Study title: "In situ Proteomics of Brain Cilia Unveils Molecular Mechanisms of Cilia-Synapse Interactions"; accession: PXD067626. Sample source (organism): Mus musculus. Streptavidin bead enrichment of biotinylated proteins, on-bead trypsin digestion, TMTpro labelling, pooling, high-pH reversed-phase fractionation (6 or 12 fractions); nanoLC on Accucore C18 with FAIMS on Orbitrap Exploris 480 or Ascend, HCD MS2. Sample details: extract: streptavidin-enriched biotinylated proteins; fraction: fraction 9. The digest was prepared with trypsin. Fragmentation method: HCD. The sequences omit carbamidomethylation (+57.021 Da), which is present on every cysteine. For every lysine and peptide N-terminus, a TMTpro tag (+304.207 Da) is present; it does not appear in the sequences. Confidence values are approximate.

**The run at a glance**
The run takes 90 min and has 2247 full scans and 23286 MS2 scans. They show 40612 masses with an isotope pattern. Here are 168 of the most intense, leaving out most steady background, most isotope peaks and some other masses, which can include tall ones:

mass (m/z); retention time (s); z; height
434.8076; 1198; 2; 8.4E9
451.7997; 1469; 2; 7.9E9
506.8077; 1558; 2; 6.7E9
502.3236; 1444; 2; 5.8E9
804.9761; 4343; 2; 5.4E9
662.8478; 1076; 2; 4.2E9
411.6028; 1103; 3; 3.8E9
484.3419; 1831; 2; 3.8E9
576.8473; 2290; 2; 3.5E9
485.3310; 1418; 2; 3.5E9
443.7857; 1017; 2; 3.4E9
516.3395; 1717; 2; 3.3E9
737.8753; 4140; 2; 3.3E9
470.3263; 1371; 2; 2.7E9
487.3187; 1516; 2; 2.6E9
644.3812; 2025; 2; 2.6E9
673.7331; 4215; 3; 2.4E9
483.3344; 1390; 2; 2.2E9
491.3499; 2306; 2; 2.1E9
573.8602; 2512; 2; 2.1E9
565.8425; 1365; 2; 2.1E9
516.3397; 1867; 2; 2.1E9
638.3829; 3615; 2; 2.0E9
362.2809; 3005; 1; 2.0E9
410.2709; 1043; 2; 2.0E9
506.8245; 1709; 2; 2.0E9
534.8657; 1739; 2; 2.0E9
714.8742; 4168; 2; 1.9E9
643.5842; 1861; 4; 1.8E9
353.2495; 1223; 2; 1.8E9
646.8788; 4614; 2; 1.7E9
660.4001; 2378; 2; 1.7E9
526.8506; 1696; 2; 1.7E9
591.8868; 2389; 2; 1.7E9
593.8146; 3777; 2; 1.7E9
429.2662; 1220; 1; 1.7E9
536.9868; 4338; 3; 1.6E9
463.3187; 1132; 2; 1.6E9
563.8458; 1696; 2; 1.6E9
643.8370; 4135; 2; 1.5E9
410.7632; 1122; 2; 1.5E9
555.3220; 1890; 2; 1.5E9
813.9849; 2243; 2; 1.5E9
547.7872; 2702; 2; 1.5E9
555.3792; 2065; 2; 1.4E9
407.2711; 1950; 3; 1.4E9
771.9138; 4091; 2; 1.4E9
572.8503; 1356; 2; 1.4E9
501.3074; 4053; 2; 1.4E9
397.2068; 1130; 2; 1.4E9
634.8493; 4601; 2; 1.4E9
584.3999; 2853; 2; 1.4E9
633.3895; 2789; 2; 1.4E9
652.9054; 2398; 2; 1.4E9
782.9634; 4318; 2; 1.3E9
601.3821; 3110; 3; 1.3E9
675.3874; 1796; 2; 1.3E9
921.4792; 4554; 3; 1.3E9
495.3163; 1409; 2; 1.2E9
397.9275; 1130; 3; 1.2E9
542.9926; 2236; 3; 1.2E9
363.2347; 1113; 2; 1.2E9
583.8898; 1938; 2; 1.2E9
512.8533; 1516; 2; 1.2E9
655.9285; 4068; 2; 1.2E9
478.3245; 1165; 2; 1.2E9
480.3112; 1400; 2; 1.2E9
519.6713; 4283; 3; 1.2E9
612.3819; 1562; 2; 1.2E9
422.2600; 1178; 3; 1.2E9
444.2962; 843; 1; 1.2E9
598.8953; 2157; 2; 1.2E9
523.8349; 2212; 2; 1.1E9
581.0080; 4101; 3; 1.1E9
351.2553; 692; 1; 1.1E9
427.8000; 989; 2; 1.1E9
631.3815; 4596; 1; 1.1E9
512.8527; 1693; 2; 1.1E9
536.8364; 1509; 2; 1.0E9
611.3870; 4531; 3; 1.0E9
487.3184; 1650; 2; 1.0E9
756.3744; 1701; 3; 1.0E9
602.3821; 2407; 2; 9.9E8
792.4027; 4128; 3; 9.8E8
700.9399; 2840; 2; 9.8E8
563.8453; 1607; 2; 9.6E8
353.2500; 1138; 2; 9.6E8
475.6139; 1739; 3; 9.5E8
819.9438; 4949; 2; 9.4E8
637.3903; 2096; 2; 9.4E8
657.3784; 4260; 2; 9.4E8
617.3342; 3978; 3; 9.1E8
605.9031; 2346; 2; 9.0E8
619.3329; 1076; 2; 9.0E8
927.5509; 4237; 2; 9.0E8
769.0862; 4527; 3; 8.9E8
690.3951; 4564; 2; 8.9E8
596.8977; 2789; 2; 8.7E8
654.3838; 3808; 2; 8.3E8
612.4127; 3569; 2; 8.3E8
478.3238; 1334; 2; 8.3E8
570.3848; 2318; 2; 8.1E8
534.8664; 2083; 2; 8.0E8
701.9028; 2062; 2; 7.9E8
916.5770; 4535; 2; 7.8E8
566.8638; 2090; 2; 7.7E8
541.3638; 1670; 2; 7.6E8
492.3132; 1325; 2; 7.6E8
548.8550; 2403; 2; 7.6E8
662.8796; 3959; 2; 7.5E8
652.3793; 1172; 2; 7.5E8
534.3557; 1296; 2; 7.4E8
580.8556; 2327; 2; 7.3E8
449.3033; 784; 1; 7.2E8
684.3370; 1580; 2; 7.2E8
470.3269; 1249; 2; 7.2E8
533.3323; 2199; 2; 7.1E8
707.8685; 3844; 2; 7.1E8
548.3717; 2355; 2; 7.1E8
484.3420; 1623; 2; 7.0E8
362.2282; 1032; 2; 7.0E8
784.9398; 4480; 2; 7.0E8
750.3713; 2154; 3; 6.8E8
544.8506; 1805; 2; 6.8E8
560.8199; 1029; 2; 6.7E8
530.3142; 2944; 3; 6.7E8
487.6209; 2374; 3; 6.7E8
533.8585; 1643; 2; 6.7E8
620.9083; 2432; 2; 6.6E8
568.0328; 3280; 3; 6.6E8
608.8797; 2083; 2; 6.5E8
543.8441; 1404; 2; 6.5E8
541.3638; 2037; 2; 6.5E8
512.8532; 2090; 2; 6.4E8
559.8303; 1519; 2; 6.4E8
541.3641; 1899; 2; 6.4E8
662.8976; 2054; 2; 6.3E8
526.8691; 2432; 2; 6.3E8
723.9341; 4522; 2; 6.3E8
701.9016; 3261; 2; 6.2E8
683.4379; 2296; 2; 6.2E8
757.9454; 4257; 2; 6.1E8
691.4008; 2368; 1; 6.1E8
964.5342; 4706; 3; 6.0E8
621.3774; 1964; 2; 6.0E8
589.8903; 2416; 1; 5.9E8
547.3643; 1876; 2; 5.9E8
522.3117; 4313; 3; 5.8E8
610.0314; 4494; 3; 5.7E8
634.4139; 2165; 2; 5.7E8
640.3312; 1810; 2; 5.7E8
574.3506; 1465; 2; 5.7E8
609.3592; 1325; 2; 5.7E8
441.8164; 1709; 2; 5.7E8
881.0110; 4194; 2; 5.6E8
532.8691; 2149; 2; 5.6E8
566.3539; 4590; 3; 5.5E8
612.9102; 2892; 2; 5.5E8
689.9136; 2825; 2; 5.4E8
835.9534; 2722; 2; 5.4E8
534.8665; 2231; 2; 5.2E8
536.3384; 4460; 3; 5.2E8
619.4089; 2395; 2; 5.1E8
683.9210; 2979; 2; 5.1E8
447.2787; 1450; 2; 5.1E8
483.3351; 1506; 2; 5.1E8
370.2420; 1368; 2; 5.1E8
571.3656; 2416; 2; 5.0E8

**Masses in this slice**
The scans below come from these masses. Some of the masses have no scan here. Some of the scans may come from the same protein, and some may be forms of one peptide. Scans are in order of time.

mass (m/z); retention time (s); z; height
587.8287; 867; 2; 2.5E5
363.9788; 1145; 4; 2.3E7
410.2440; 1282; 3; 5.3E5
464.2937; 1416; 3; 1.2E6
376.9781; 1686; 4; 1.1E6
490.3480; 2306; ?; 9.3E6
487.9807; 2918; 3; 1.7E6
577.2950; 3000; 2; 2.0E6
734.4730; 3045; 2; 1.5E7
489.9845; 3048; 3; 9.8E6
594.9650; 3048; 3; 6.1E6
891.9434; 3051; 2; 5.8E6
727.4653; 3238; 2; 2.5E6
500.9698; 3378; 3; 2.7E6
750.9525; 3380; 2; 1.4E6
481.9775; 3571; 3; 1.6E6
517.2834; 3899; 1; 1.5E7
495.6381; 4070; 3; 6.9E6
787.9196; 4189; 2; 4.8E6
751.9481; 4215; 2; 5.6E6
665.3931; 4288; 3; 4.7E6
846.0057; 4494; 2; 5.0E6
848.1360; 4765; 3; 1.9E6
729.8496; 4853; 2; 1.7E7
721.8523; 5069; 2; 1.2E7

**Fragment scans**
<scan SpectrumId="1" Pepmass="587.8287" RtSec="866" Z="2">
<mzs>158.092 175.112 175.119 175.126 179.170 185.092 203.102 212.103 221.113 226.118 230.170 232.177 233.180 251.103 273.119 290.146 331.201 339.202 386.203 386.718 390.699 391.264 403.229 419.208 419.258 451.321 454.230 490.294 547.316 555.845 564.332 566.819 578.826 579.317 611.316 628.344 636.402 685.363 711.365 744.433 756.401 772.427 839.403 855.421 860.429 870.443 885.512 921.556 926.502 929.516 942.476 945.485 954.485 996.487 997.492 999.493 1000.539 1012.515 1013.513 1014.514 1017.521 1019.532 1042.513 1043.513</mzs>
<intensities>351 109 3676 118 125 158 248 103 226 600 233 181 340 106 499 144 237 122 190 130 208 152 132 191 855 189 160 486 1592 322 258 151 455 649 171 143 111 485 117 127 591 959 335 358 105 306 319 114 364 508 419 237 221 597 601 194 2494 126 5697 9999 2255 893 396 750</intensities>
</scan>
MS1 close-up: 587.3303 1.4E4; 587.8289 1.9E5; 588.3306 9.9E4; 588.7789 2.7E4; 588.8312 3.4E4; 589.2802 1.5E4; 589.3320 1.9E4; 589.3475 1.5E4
Suggested sequence: NAGPQIDR, 99%
Ion assignments:
m/z 158.092: y1-NH3
m/z 175.119: y1
m/z 226.118: internal AGP
m/z 273.119: y2-NH3
m/z 290.146: y2
m/z 339.202: internal PQI
m/z 386.203: y3-NH3
m/z 391.264: a1
m/z 403.229: y3
m/z 419.258: b1
m/z 454.230: internal PQID
m/z 490.294: b2
m/z 547.316: b3
m/z 578.826: p-H2O++
m/z 579.317: p-NH3++
m/z 611.316: y5-NH3
m/z 628.344: y5
m/z 685.363: y6
m/z 744.433: a5
m/z 756.401: y7
m/z 772.427: b5
m/z 885.512: b6
m/z 1000.539: b7

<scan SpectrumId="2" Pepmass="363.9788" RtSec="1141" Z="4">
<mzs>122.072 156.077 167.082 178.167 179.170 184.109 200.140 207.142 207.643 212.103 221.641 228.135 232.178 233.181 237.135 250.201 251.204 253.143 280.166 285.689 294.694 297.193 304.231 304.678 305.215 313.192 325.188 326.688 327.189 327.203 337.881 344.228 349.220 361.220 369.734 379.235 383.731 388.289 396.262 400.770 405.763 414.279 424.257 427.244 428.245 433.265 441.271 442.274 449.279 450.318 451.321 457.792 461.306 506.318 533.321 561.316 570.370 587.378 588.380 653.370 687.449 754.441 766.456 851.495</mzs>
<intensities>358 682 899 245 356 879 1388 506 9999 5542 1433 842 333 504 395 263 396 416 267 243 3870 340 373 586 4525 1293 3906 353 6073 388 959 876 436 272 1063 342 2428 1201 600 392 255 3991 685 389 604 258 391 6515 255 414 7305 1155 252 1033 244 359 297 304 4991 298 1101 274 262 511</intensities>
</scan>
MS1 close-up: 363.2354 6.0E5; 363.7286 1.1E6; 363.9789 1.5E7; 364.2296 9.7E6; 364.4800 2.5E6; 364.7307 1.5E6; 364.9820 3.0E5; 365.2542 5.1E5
Suggested sequence: HPNLVHK, 99%
Ion assignments:
m/z 184.109: internal PN-CO
m/z 200.140: internal NL-CO
m/z 212.103: internal PN
m/z 221.641: b1++
m/z 228.135: internal NL
m/z 237.135: internal VH
m/z 294.694: y2++
m/z 305.215: cleaved tag
m/z 325.188: internal PNL
m/z 327.189: b3++
m/z 327.203: internal NLV
m/z 337.881: y6+++
m/z 344.228: y3++
m/z 383.731: b4++
m/z 400.770: y4++
m/z 414.279: a1
m/z 424.257: b5-H2O++
m/z 433.265: b5++
m/z 442.274: b1
m/z 449.279: y5-NH3++
m/z 451.321: y1
m/z 457.792: y5++
m/z 506.318: y6++
m/z 561.316: internal PNLVH
m/z 570.370: y2-H2O
m/z 588.380: y2
m/z 653.370: b3
m/z 687.449: y3
m/z 766.456: b4

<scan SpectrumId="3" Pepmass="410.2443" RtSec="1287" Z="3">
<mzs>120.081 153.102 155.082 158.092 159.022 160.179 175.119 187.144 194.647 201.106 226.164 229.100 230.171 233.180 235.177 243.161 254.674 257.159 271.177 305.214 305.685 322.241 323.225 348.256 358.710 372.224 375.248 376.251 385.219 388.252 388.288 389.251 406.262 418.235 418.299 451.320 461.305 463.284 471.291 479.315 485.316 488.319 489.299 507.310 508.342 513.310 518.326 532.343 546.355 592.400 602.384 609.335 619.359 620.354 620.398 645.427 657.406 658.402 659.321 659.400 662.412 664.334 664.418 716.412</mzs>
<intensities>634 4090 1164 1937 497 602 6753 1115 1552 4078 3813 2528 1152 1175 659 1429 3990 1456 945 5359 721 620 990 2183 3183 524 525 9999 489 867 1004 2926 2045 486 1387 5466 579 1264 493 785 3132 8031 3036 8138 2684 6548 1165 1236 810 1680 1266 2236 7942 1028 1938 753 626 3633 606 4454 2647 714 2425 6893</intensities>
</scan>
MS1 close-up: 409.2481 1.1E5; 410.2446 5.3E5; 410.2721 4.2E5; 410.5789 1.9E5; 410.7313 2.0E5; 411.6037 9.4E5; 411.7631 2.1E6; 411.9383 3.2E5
Suggested sequence: AHPMVTIR, 99%
Ion assignments:
m/z 158.092: y1-NH3
m/z 175.119: y1
m/z 201.106: internal PM-CO
m/z 229.100: internal PM
m/z 257.159: b2++
m/z 271.177: y2-NH3
m/z 305.214: cleaved tag
m/z 305.685: b3++
m/z 348.256: a1
m/z 358.710: y6++
m/z 372.224: y3-NH3
m/z 376.251: b1
m/z 389.251: y3
m/z 418.235: y7-H2O++
m/z 471.291: y4-NH3
m/z 485.316: a2
m/z 488.319: y4
m/z 513.310: b2
m/z 619.359: y5
m/z 716.412: y6

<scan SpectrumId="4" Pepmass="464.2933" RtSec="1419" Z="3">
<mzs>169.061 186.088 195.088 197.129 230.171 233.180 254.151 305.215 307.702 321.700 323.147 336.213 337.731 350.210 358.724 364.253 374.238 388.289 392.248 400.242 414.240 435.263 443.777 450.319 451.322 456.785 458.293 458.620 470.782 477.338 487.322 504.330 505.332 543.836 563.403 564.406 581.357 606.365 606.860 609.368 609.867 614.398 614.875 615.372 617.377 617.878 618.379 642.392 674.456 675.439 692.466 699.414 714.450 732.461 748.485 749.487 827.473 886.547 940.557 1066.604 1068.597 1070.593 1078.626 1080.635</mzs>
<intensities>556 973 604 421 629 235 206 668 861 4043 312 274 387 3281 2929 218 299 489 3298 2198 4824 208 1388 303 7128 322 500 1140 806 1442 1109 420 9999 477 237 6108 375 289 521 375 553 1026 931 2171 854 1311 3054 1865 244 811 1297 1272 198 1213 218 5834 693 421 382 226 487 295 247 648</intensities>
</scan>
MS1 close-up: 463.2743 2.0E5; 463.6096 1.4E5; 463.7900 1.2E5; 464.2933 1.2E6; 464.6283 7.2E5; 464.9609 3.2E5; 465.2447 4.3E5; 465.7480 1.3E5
Suggested sequence: SLHGQLK, 99%
Ion assignments:
m/z 186.088: internal GQ
m/z 195.088: internal HG
m/z 305.215: cleaved tag
m/z 321.700: b3++
m/z 323.147: internal HGQ
m/z 350.210: b4++
m/z 364.253: a1
m/z 392.248: b1
m/z 414.240: b5++
m/z 435.263: y5-NH3++
m/z 443.777: y5++
m/z 451.322: y1
m/z 458.293: p-H2O+++
m/z 458.620: p-NH3+++
m/z 470.782: b6++
m/z 477.338: a2
m/z 487.322: b2-H2O
m/z 505.332: b2
m/z 564.406: y2
m/z 614.398: a3
m/z 642.392: b3
m/z 674.456: y3-H2O
m/z 675.439: y3-NH3
m/z 692.466: y3
m/z 699.414: b4
m/z 732.461: y4-NH3
m/z 749.487: y4
m/z 827.473: b5
m/z 886.547: y5
m/z 940.557: b6

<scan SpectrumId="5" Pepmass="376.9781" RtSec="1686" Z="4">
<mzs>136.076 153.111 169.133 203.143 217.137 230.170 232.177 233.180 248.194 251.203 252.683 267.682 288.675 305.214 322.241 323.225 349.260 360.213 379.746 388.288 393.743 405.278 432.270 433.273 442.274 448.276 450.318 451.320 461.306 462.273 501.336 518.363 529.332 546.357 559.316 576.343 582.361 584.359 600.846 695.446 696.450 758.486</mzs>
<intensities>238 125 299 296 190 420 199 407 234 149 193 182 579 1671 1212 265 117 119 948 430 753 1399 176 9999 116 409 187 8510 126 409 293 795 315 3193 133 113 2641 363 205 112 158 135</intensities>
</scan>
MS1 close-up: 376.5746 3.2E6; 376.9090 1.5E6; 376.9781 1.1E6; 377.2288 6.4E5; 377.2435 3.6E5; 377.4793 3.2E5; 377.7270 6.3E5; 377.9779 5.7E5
Suggested sequence: RDPLHMK, 99%
Ion assignments:
m/z 288.675: b2++
m/z 305.214: cleaved tag
m/z 360.213: y3++
m/z 393.743: b4++
m/z 451.320: y1
m/z 462.273: b5++
m/z 559.316: b2-NH3
m/z 576.343: b2
m/z 582.361: y2

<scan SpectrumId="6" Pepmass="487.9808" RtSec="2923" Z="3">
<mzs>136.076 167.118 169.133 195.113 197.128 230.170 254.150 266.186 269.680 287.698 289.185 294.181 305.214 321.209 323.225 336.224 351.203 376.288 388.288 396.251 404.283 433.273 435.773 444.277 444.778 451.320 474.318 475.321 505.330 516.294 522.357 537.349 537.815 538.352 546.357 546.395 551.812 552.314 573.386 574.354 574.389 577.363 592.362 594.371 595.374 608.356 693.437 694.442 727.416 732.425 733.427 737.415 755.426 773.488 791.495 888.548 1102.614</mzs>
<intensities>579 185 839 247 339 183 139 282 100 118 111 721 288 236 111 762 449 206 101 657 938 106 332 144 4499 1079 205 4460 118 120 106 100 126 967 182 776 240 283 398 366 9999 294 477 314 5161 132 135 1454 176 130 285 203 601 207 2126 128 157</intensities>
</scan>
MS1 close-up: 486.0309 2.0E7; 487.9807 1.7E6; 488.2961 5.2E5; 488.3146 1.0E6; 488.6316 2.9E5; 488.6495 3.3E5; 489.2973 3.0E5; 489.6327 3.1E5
Suggested sequence: VAVPPVGSK, 99%
Ion assignments:
m/z 167.118: internal PP-CO
m/z 169.133: internal VP-CO
m/z 195.113: internal PP
m/z 197.128: internal VP
m/z 254.150: internal PVG
m/z 269.680: y2++
m/z 289.185: y3-H2O++
m/z 294.181: internal VPP
m/z 305.214: cleaved tag
m/z 351.203: internal PPVG
m/z 376.288: a1
m/z 396.251: y5++
m/z 404.283: b1
m/z 435.773: y6-H2O++
m/z 444.778: y6++
m/z 451.320: y1
m/z 475.321: b2
m/z 538.352: y2
m/z 546.395: a3
m/z 574.389: b3
m/z 577.363: y3-H2O
m/z 595.374: y3
m/z 694.442: y4
m/z 773.488: y5-H2O
m/z 791.495: y5
m/z 888.548: y6

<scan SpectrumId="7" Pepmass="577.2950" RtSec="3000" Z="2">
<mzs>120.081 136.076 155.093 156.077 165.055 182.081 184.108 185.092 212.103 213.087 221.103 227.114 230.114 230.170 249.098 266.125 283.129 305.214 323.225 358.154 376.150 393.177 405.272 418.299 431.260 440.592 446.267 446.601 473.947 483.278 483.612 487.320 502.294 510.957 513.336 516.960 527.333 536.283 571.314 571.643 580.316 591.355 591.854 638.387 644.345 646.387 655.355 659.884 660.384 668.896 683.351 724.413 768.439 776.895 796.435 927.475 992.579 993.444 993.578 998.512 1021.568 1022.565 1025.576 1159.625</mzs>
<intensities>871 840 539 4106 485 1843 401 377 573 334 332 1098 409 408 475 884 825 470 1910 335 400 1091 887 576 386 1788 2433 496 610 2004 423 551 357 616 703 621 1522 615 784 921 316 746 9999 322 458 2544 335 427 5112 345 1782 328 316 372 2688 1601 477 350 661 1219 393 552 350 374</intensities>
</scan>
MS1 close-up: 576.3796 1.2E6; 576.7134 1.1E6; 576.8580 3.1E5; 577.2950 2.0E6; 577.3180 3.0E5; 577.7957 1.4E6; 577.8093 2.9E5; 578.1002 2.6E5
Suggested sequence: ACFLMAH, 95%
Ion assignments:
m/z 120.081: immonium F
m/z 156.077: y1
m/z 227.114: y2
m/z 305.214: cleaved tag
m/z 358.154: y3
m/z 536.283: b2
m/z 655.355: a3
m/z 683.351: b3
m/z 768.439: a4
m/z 796.435: b4
m/z 927.475: b5
m/z 998.512: b6

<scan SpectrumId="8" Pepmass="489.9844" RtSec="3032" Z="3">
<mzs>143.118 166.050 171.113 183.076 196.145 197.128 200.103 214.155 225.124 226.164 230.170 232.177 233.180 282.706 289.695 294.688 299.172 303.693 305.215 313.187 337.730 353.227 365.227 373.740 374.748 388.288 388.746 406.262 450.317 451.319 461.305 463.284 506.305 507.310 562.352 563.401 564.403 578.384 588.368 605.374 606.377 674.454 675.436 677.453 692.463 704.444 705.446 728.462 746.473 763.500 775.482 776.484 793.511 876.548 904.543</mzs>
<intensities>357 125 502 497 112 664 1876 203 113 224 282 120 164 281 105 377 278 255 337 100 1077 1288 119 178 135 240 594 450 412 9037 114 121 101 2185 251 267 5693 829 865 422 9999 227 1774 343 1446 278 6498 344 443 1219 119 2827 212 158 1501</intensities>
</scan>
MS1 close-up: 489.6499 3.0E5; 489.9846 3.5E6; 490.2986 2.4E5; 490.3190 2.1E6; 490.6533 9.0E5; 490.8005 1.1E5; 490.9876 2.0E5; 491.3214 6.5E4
Suggested sequence: TTVVAQLK, 99%
Ion assignments:
m/z 143.118: internal VA-CO
m/z 171.113: internal VA
m/z 200.103: internal AQ
m/z 226.164: y1++
m/z 282.706: y2++
m/z 299.172: internal VAQ
m/z 305.215: cleaved tag
m/z 313.187: internal AQL
m/z 373.740: y4-NH3++
m/z 406.262: b1
m/z 451.319: y1
m/z 507.310: b2
m/z 564.403: y2
m/z 578.384: a3
m/z 588.368: b3-H2O
m/z 606.377: b3
m/z 674.454: y3-H2O
m/z 675.436: y3-NH3
m/z 677.453: a4
m/z 692.463: y3
m/z 705.446: b4
m/z 746.473: y4-NH3
m/z 763.500: y4
m/z 776.484: b5
m/z 876.548: a6
m/z 904.543: b6

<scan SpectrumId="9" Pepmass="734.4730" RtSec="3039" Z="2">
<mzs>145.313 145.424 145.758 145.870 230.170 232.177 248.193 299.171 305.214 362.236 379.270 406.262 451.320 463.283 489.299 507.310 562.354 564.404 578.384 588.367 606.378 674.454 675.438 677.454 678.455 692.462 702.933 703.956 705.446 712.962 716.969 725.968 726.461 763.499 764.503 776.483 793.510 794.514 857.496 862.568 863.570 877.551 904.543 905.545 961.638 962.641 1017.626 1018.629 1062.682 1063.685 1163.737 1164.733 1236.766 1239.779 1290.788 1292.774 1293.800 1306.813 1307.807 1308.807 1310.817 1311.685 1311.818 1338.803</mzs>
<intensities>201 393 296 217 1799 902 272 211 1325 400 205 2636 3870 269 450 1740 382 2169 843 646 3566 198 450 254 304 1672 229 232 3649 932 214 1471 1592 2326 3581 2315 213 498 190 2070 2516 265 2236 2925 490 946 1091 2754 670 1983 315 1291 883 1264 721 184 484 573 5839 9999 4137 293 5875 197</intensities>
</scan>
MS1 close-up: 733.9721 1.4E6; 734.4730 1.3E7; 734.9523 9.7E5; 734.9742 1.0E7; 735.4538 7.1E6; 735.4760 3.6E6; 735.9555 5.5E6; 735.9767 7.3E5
Same neutral mass as scan 8, at another charge and at about the same time. The peaks in common include scan 8's b3, b4, b5, b6, y1, y2, y3 and y4.
Suggested sequence: TTVVAQLK, 99%
Ion assignments:
m/z 299.171: internal VAQ
m/z 305.214: cleaved tag
m/z 406.262: b1
m/z 451.320: y1
m/z 489.299: b2-H2O
m/z 507.310: b2
m/z 564.404: y2
m/z 578.384: a3
m/z 588.367: b3-H2O
m/z 606.378: b3
m/z 674.454: y3-H2O
m/z 675.438: y3-NH3
m/z 677.454: a4
m/z 692.462: y3
m/z 705.446: b4
m/z 763.499: y4
m/z 776.483: b5
m/z 862.568: y5
m/z 904.543: b6
m/z 961.638: y6
m/z 1017.626: b7
m/z 1062.682: y7

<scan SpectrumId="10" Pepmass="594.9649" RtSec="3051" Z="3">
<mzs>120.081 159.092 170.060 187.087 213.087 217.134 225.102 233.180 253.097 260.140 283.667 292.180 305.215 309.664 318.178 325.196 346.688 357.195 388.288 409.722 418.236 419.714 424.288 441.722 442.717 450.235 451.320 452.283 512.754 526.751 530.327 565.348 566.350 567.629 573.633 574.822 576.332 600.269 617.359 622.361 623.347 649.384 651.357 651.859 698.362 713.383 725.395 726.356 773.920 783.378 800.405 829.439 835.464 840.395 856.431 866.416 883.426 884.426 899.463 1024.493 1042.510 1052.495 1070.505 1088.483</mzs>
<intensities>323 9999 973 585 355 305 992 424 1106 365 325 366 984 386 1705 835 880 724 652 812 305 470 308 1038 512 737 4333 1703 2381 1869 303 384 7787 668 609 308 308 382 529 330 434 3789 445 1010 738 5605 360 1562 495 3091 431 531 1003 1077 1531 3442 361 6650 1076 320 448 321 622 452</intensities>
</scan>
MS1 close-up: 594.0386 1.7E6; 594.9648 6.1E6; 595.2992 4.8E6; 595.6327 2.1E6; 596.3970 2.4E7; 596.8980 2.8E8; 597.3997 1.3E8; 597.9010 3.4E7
Suggested sequence: FNCGTWM[Oxidation]DK, 99%
Ion assignments:
m/z 120.081: immonium F
m/z 159.092: immonium W
m/z 305.215: cleaved tag
m/z 325.196: y3-CH4SO++
m/z 357.195: y3++
m/z 418.236: y4-CH4SO++
m/z 424.288: a1
m/z 441.722: y4-NH3++
m/z 450.235: y4++
m/z 451.320: y1
m/z 452.283: b1
m/z 566.350: y2
m/z 573.633: p-CH4SO+++
m/z 649.384: y3-CH4SO
m/z 698.362: a3
m/z 713.383: y3
m/z 726.356: b3
m/z 783.378: b4
m/z 835.464: y4-CH4SO
m/z 856.431: a5
m/z 866.416: b5-H2O
m/z 884.426: b5
m/z 899.463: y4
m/z 1042.510: a6
m/z 1052.495: b6-H2O
m/z 1070.505: b6

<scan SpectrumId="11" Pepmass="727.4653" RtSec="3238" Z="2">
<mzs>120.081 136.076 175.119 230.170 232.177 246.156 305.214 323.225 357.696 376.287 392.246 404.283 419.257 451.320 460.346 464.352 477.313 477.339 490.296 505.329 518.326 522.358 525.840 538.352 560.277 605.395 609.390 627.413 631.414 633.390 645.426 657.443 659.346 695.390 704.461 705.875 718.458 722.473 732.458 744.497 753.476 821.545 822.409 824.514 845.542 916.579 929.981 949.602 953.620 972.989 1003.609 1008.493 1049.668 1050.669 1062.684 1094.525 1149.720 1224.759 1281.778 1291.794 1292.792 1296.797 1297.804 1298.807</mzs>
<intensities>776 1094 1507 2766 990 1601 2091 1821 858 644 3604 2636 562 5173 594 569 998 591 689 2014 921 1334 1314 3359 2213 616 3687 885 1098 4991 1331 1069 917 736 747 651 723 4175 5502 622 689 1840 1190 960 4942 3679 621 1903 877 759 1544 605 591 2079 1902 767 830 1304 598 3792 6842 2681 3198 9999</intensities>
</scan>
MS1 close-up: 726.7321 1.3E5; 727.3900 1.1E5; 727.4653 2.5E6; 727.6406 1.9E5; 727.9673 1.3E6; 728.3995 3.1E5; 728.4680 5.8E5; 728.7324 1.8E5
Suggested sequence: SIQVLASK, 99%
Ion assignments:
m/z 305.214: cleaved tag
m/z 392.246: b1
m/z 451.320: y1
m/z 477.339: a2
m/z 505.329: b2
m/z 538.352: y2
m/z 605.395: a3
m/z 609.390: y3
m/z 633.390: b3
m/z 704.461: y4-H2O
m/z 718.458: p-H2O++
m/z 722.473: y4
m/z 732.458: b4
m/z 821.545: y5
m/z 845.542: b5
m/z 916.579: b6
m/z 949.602: y6
m/z 1003.609: b7
m/z 1062.684: y7

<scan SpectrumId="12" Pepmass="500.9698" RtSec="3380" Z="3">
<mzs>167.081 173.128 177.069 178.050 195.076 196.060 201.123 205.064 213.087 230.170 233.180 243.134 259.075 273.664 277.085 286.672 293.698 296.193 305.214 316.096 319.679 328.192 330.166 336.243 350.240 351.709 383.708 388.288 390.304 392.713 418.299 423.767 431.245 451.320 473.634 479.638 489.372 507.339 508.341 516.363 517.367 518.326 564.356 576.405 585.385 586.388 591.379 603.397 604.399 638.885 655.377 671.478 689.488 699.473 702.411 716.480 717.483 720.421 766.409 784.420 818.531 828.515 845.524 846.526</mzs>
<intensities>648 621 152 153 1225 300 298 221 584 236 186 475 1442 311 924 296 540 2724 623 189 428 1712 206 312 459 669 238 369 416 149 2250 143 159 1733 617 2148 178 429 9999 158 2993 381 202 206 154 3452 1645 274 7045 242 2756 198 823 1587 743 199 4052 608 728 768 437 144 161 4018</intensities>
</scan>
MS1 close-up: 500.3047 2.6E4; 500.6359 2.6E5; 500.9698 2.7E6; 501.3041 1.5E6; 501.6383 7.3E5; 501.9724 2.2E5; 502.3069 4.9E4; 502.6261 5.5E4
Suggested sequence: LVSLEM[Oxidation]GK, 99%
Ion assignments:
m/z 173.128: internal SL-CO
m/z 177.069: internal M[Oxidation]G-CO
m/z 201.123: internal SL
m/z 205.064: internal M[Oxidation]G
m/z 243.134: internal LE
m/z 259.075: internal EM[Oxidation]-H2O
m/z 277.085: internal EM[Oxidation]
m/z 296.193: y3-CH4SO++
m/z 305.214: cleaved tag
m/z 319.679: y3-NH3++
m/z 328.192: y3++
m/z 330.166: internal SLE
m/z 383.708: y4-H2O++
m/z 390.304: a1
m/z 392.713: y4++
m/z 418.299: b1
m/z 451.320: y1
m/z 479.638: p-CH4SO+++
m/z 489.372: a2
m/z 508.341: y2
m/z 517.367: b2
m/z 576.405: a3
m/z 586.388: b3-H2O
m/z 591.379: y3-CH4SO
m/z 604.399: b3
m/z 655.377: y3
m/z 689.488: a4
m/z 699.473: b4-H2O
m/z 717.483: b4
m/z 720.421: y4-CH4SO
m/z 766.409: y4-H2O
m/z 784.420: y4
m/z 818.531: a5
m/z 828.515: b5-H2O
m/z 846.526: b5

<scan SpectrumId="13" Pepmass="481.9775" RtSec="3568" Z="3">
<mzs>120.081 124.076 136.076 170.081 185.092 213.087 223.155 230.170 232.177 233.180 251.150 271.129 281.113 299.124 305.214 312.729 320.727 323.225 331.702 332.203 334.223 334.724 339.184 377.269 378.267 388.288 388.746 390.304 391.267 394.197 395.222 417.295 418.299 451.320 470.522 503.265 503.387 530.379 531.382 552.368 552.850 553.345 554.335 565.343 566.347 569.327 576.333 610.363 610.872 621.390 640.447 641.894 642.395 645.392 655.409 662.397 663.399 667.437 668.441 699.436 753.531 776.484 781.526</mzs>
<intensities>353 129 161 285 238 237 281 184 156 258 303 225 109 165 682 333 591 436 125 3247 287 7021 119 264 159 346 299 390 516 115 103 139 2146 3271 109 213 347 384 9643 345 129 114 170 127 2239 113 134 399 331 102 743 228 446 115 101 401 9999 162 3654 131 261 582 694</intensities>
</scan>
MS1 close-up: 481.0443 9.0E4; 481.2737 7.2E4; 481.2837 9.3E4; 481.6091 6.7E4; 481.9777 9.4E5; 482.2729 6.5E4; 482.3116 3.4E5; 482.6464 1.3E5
Suggested sequence: LIHLPDK, 99%
Ion assignments:
m/z 185.092: internal PD-CO
m/z 213.087: internal PD
m/z 223.155: internal IH-CO
m/z 251.150: internal IH
m/z 305.214: cleaved tag
m/z 332.203: y3++
m/z 334.724: b3++
m/z 388.746: y4++
m/z 390.304: a1
m/z 391.267: b4++
m/z 418.299: b1
m/z 451.320: y1
m/z 503.387: a2
m/z 531.382: b2
m/z 566.347: y2
m/z 640.447: a3
m/z 645.392: y3-H2O
m/z 663.399: y3
m/z 668.441: b3
m/z 753.531: a4
m/z 776.484: y4
m/z 781.526: b4

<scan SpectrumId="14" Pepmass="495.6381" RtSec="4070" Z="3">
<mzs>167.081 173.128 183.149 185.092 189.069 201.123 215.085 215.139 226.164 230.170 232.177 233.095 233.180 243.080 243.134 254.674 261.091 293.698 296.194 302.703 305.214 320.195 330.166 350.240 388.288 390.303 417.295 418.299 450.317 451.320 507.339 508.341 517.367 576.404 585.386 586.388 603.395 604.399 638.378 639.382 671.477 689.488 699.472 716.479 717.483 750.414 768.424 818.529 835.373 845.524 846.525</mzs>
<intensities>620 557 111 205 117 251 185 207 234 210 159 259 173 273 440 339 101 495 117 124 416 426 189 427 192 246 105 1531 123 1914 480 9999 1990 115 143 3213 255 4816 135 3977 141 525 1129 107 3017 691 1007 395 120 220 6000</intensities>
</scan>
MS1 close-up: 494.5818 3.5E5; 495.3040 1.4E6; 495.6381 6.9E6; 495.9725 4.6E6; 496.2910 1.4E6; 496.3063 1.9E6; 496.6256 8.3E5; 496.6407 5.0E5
Relative to scan 12, this peptide measures about 16.00 Da lighter. Shared peaks include that scan's b1, b2, b3, b4, b5, y1 and y2. Shifted by that mass, divided by the ion's charge: that scan's y3 to 639.382, y3++ to 320.195, y4 to 768.424.
Suggested sequence: LVSLEMGK, 99%
Ion assignments:
m/z 173.128: internal SL-CO
m/z 189.069: internal MG
m/z 201.123: internal SL
m/z 215.139: internal LE-CO
m/z 226.164: y1++
m/z 233.095: internal EM-CO
m/z 243.080: internal EM-H2O
m/z 243.134: internal LE
m/z 254.674: y2++
m/z 261.091: internal EM
m/z 305.214: cleaved tag
m/z 320.195: y3++
m/z 330.166: internal SLE
m/z 390.303: a1
m/z 418.299: b1
m/z 451.320: y1
m/z 508.341: y2
m/z 517.367: b2
m/z 576.404: a3
m/z 586.388: b3-H2O
m/z 604.399: b3
m/z 639.382: y3
m/z 689.488: a4
m/z 699.472: b4-H2O
m/z 717.483: b4
m/z 750.414: y4-H2O
m/z 768.424: y4
m/z 818.529: a5
m/z 846.525: b5

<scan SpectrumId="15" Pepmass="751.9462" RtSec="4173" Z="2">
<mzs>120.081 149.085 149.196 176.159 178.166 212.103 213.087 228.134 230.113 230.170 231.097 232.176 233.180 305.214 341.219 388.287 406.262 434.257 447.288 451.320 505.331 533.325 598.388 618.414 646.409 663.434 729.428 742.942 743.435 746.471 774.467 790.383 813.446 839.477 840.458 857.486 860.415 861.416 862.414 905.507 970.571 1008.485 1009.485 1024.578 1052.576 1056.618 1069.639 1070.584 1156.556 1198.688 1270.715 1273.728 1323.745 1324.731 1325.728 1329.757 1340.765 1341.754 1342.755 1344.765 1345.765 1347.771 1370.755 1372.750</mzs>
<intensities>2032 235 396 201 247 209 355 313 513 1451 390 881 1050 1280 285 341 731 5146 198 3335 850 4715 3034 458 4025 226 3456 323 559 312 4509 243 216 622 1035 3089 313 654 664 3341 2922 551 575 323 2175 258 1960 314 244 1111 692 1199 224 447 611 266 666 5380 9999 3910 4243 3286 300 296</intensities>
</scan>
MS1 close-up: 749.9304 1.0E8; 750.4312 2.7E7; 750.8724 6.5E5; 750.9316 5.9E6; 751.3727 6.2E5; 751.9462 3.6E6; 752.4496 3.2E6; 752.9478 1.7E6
Suggested sequence: EVIQMFK, 99%
Ion assignments:
m/z 120.081: immonium F
m/z 305.214: cleaved tag
m/z 341.219: internal VIQ
m/z 406.262: a1
m/z 434.257: b1
m/z 451.320: y1
m/z 505.331: a2
m/z 533.325: b2
m/z 598.388: y2
m/z 618.414: a3
m/z 646.409: b3
m/z 729.428: y3
m/z 742.942: p-H2O++
m/z 743.435: p-NH3++
m/z 746.471: a4
m/z 774.467: b4
m/z 839.477: y4-H2O
m/z 840.458: y4-NH3
m/z 857.486: y4
m/z 905.507: b5
m/z 970.571: y5
m/z 1024.578: a6
m/z 1052.576: b6
m/z 1069.639: y6

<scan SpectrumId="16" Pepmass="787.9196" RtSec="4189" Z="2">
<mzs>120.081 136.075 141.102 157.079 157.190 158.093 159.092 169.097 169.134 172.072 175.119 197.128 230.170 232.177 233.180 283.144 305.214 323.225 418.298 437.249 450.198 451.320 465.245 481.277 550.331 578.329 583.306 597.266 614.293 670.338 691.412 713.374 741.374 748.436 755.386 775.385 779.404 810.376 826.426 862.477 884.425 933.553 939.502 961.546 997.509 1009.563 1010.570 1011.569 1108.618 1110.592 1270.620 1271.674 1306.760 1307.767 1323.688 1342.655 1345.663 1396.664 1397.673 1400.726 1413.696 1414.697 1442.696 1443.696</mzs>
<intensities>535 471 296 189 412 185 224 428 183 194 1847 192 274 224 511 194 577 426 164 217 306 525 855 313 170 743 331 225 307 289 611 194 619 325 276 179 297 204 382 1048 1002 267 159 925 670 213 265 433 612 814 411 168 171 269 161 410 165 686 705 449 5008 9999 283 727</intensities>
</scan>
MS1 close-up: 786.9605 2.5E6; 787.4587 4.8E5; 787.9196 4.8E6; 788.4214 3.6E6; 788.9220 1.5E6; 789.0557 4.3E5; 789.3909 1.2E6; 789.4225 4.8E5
Suggested sequence: CLLGNVFYER, 99%
Ion assignments:
m/z 120.081: immonium F
m/z 136.075: immonium Y
m/z 158.093: y1-NH3
m/z 175.119: y1
m/z 305.214: cleaved tag
m/z 437.249: a1
m/z 450.198: y3-NH3
m/z 465.245: b1
m/z 550.331: a2
m/z 578.329: b2
m/z 597.266: y4-NH3
m/z 614.293: y4
m/z 691.412: b3
m/z 748.436: b4
m/z 779.404: p-NH3++
m/z 810.376: y6-NH3
m/z 862.477: b5
m/z 884.425: y7
m/z 933.553: a6
m/z 961.546: b6
m/z 997.509: y8
m/z 1108.618: b7
m/z 1110.592: y9
m/z 1271.674: b8
m/z 1400.726: b9

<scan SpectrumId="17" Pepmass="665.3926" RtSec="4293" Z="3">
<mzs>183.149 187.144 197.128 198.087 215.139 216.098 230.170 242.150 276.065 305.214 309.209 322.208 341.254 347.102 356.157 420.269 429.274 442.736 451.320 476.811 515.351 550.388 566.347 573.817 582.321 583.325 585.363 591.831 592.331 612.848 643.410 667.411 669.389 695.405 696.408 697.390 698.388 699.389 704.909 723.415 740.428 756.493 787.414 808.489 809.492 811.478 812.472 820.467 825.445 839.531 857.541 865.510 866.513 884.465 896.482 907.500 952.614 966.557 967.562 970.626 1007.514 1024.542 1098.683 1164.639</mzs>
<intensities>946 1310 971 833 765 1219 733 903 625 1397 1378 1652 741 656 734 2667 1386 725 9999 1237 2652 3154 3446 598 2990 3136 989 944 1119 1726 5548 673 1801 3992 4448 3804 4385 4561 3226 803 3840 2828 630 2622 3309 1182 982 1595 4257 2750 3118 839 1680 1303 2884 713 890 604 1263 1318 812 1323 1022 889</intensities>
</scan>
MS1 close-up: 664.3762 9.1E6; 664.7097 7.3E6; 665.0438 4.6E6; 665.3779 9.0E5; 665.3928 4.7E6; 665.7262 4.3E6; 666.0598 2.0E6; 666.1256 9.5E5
Suggested sequence: PLQLTLQACDVK, 99%
Ion assignments:
m/z 305.214: cleaved tag
m/z 347.102: internal ACD
m/z 451.320: y1
m/z 515.351: b2
m/z 550.388: y2
m/z 643.410: b3
m/z 756.493: b4
m/z 825.445: y4
m/z 839.531: b5-H2O
m/z 857.541: b5
m/z 896.482: y5
m/z 952.614: b6-H2O
m/z 970.626: b6
m/z 1007.514: y6-NH3
m/z 1024.542: y6
m/z 1098.683: b7

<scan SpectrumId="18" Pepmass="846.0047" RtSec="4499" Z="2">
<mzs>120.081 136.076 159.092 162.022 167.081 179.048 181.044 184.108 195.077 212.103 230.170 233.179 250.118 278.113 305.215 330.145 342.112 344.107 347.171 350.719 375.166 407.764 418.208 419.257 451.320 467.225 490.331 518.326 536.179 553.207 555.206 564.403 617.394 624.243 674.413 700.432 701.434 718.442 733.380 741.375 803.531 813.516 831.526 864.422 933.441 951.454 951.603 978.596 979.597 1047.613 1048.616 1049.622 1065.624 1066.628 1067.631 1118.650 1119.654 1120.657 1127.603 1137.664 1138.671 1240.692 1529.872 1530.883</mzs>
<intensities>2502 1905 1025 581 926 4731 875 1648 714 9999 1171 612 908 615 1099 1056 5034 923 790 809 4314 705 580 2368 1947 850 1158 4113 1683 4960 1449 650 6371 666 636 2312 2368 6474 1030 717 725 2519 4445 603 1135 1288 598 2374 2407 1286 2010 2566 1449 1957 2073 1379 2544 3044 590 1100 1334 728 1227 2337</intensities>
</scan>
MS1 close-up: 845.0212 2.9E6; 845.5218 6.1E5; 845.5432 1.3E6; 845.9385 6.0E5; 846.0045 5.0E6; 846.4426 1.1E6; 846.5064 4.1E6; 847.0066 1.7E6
Suggested sequence: unknown

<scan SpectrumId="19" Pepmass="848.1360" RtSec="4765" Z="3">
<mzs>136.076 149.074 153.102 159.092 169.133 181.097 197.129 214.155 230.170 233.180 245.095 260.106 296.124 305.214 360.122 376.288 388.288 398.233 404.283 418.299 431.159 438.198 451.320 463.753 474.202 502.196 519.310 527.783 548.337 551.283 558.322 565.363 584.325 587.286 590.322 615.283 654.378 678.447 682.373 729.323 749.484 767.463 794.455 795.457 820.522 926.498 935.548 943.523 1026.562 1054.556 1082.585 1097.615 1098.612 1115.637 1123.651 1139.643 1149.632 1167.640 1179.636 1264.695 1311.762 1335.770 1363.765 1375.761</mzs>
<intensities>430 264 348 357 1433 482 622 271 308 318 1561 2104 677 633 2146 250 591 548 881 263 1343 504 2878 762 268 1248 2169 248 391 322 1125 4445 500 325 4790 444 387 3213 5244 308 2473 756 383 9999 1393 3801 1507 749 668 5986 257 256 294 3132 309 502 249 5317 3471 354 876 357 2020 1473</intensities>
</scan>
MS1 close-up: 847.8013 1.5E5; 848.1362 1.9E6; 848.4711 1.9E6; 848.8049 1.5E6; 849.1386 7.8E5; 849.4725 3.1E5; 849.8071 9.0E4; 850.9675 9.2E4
Suggested sequence: VDYIMQLPVPM[Oxidation]DAALNK, 99%
Ion assignments:
m/z 136.076: immonium Y
m/z 169.133: internal PV-CO
m/z 197.129: internal PV
m/z 245.095: internal PM[Oxidation]
m/z 260.106: internal MQ
m/z 305.214: cleaved tag
m/z 360.122: internal PM[Oxidation]D
m/z 376.288: a1
m/z 404.283: b1
m/z 431.159: internal PM[Oxidation]DA
m/z 451.320: y1
m/z 502.196: internal PM[Oxidation]DAA
m/z 519.310: b2
m/z 548.337: y2-NH3
m/z 558.322: y8-CH4SO++
m/z 565.363: y2
m/z 590.322: y8++
m/z 615.283: internal PM[Oxidation]DAAL
m/z 654.378: a3
m/z 678.447: y3
m/z 682.373: b3
m/z 749.484: y4
m/z 767.463: a4
m/z 795.457: b4
m/z 820.522: y5
m/z 926.498: b5
m/z 935.548: y6
m/z 1026.562: a6
m/z 1054.556: b6
m/z 1082.585: y7
m/z 1115.637: y8-CH4SO
m/z 1139.643: a7
m/z 1149.632: b7-H2O
m/z 1167.640: b7
m/z 1179.636: y8
m/z 1264.695: b8
m/z 1311.762: y10-CH4SO
m/z 1335.770: a9
m/z 1363.765: b9
m/z 1375.761: y10

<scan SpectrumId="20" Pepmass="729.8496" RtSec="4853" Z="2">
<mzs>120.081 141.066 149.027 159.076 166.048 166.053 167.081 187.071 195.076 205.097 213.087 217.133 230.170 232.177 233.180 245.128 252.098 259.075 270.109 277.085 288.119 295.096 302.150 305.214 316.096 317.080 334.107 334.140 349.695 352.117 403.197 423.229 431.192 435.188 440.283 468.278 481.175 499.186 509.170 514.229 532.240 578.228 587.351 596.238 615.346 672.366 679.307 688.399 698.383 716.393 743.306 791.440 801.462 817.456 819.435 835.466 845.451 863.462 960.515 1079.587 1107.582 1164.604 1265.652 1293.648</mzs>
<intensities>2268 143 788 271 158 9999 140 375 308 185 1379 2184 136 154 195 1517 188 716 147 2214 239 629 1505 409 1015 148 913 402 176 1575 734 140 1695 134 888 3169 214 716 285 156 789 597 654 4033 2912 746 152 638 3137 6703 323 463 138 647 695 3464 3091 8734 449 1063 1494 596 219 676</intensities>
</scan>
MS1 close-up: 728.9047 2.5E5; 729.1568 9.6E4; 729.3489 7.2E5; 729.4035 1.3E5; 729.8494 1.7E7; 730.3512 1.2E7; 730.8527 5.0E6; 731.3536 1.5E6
Suggested sequence: YFTFPFGEM[Oxidation], 99%
Ion assignments:
m/z 120.081: immonium F
m/z 159.076: internal GE-CO
m/z 166.053: y1
m/z 187.071: internal GE
m/z 205.097: internal FG
m/z 217.133: internal FP-CO
m/z 245.128: internal FP
m/z 277.085: y2-H2O
m/z 288.119: y3-CH4SO
m/z 295.096: y2
m/z 302.150: internal PFG
m/z 305.214: cleaved tag
m/z 334.107: y3-H2O
m/z 334.140: internal FGE
m/z 352.117: y3
m/z 431.192: internal PFGE
m/z 435.188: y4-CH4SO
m/z 440.283: a1
m/z 468.278: b1
m/z 481.175: y4-H2O
m/z 499.186: y4
m/z 532.240: y5-CH4SO
m/z 578.228: y5-H2O
m/z 587.351: a2
m/z 596.238: y5
m/z 615.346: b2
m/z 679.307: y6-CH4SO
m/z 688.399: a3
m/z 698.383: b3-H2O
m/z 716.393: b3
m/z 743.306: y6
m/z 835.466: a4
m/z 845.451: b4-H2O
m/z 863.462: b4
m/z 960.515: b5
m/z 1079.587: a6
m/z 1107.582: b6
m/z 1164.604: b7
m/z 1265.652: a8
m/z 1293.648: b8

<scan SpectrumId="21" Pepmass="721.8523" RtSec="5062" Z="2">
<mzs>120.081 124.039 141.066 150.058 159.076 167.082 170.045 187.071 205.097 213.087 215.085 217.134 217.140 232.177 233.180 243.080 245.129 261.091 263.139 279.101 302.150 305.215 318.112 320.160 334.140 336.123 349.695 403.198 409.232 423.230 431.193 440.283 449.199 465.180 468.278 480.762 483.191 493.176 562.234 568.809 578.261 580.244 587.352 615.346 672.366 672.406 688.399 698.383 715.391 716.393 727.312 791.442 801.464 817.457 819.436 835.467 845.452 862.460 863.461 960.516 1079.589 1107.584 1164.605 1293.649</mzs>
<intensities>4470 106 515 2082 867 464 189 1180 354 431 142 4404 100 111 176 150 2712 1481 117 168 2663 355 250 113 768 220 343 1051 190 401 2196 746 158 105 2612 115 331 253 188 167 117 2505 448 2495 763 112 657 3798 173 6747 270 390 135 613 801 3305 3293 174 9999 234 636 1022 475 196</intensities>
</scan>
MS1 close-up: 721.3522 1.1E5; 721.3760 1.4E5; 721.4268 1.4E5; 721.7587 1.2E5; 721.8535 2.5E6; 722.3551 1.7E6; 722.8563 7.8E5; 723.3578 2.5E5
Compared with scan 20, the neutral mass is about 15.99 Da lighter. The peaks in common include that scan's b1, b2, b3, b4, b5, b6, b7 and b8. Shifted by that mass: that scan's y1 to 150.058, y2 to 279.101, y3 to 336.123, y4 to 483.191, y5 to 580.244.
Suggested sequence: YFTFPFGEM, 99%
Ion assignments:
m/z 120.081: immonium F
m/z 150.058: y1
m/z 159.076: internal GE-CO
m/z 187.071: internal GE
m/z 205.097: internal FG
m/z 217.134: internal FP-CO
m/z 245.129: internal FP
m/z 261.091: y2-H2O
m/z 279.101: y2
m/z 302.150: internal PFG
m/z 305.215: cleaved tag
m/z 318.112: y3-H2O
m/z 334.140: internal FGE
m/z 336.123: y3
m/z 431.193: internal PFGE
m/z 440.283: a1
m/z 465.180: y4-H2O
m/z 468.278: b1
m/z 483.191: y4
m/z 562.234: y5-H2O
m/z 580.244: y5
m/z 587.352: a2
m/z 615.346: b2
m/z 688.399: a3
m/z 698.383: b3-H2O
m/z 716.393: b3
m/z 727.312: y6
m/z 835.467: a4
m/z 845.452: b4-H2O
m/z 863.461: b4
m/z 960.516: b5
m/z 1079.589: a6
m/z 1107.584: b6
m/z 1164.605: b7
m/z 1293.649: b8

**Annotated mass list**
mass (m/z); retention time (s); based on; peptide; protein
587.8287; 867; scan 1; NAGPQIDR; Agl
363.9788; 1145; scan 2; HPNLVHK; Agl
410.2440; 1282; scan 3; AHPMVTIR; Zzef1
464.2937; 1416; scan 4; SLHGQLK; Rrbp1
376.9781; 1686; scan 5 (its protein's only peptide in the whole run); RDPLHMK; Rtn4ip1 (rests on one peptide)
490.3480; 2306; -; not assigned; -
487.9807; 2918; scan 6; VAVPPVGSK; Rrbp1
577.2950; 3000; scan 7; ACFLMAH; Agl
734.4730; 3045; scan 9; TTVVAQLK; Eif3e
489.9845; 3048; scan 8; TTVVAQLK; Eif3e
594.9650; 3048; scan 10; FNCGTWM[Oxidation]DK; Agl
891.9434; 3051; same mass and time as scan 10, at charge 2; FNCGTWM[Oxidation]DK; Agl
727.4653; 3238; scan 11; SIQVLASK; Rrbp1
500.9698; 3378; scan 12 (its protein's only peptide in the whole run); LVSLEM[Oxidation]GK; Aldh7a1 (rests on one peptide)
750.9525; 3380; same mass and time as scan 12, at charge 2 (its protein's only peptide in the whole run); LVSLEM[Oxidation]GK; Aldh7a1 (rests on one peptide)
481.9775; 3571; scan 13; LIHLPDK; Agl
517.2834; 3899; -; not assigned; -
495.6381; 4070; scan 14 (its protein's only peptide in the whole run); LVSLEMGK; Aldh7a1 (rests on one peptide)
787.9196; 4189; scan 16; CLLGNVFYER; Agl
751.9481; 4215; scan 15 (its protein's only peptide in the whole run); EVIQMFK; Glb1 (rests on one peptide)
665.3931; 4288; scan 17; PLQLTLQACDVK; Zzef1
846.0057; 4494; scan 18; not assigned; -
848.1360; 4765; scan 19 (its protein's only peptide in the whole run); VDYIMQLPVPM[Oxidation]DAALNK; Usp5 (rests on one peptide)
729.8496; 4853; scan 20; YFTFPFGEM[Oxidation]; Agl
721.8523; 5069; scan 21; YFTFPFGEM; Agl

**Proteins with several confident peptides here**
- Scans 1, 2, 7, 10, 13, 16, 20 and 21: 7 peptides of Glycogen debranching enzyme (Agl, F8VPN4). These scans cover residues 399-408, 429-437, 445-458, 1221-1228, 1254-1262 and 1352-1358 of its 1532 residues.
- Scans 3 and 17: 2 peptides of Zinc finger ZZ-type and EF-hand domain-containing protein 1 (Zzef1, Q5SSH7). These scans cover residues 527-538 and 1874-1881 of its 2924 residues.
- Scans 4, 6 and 11: 3 peptides of Ribosome-binding protein 1 (Rrbp1, Q99PL5). These scans cover residues 159-166, 180-188 and 1141-1147 of its 1605 residues.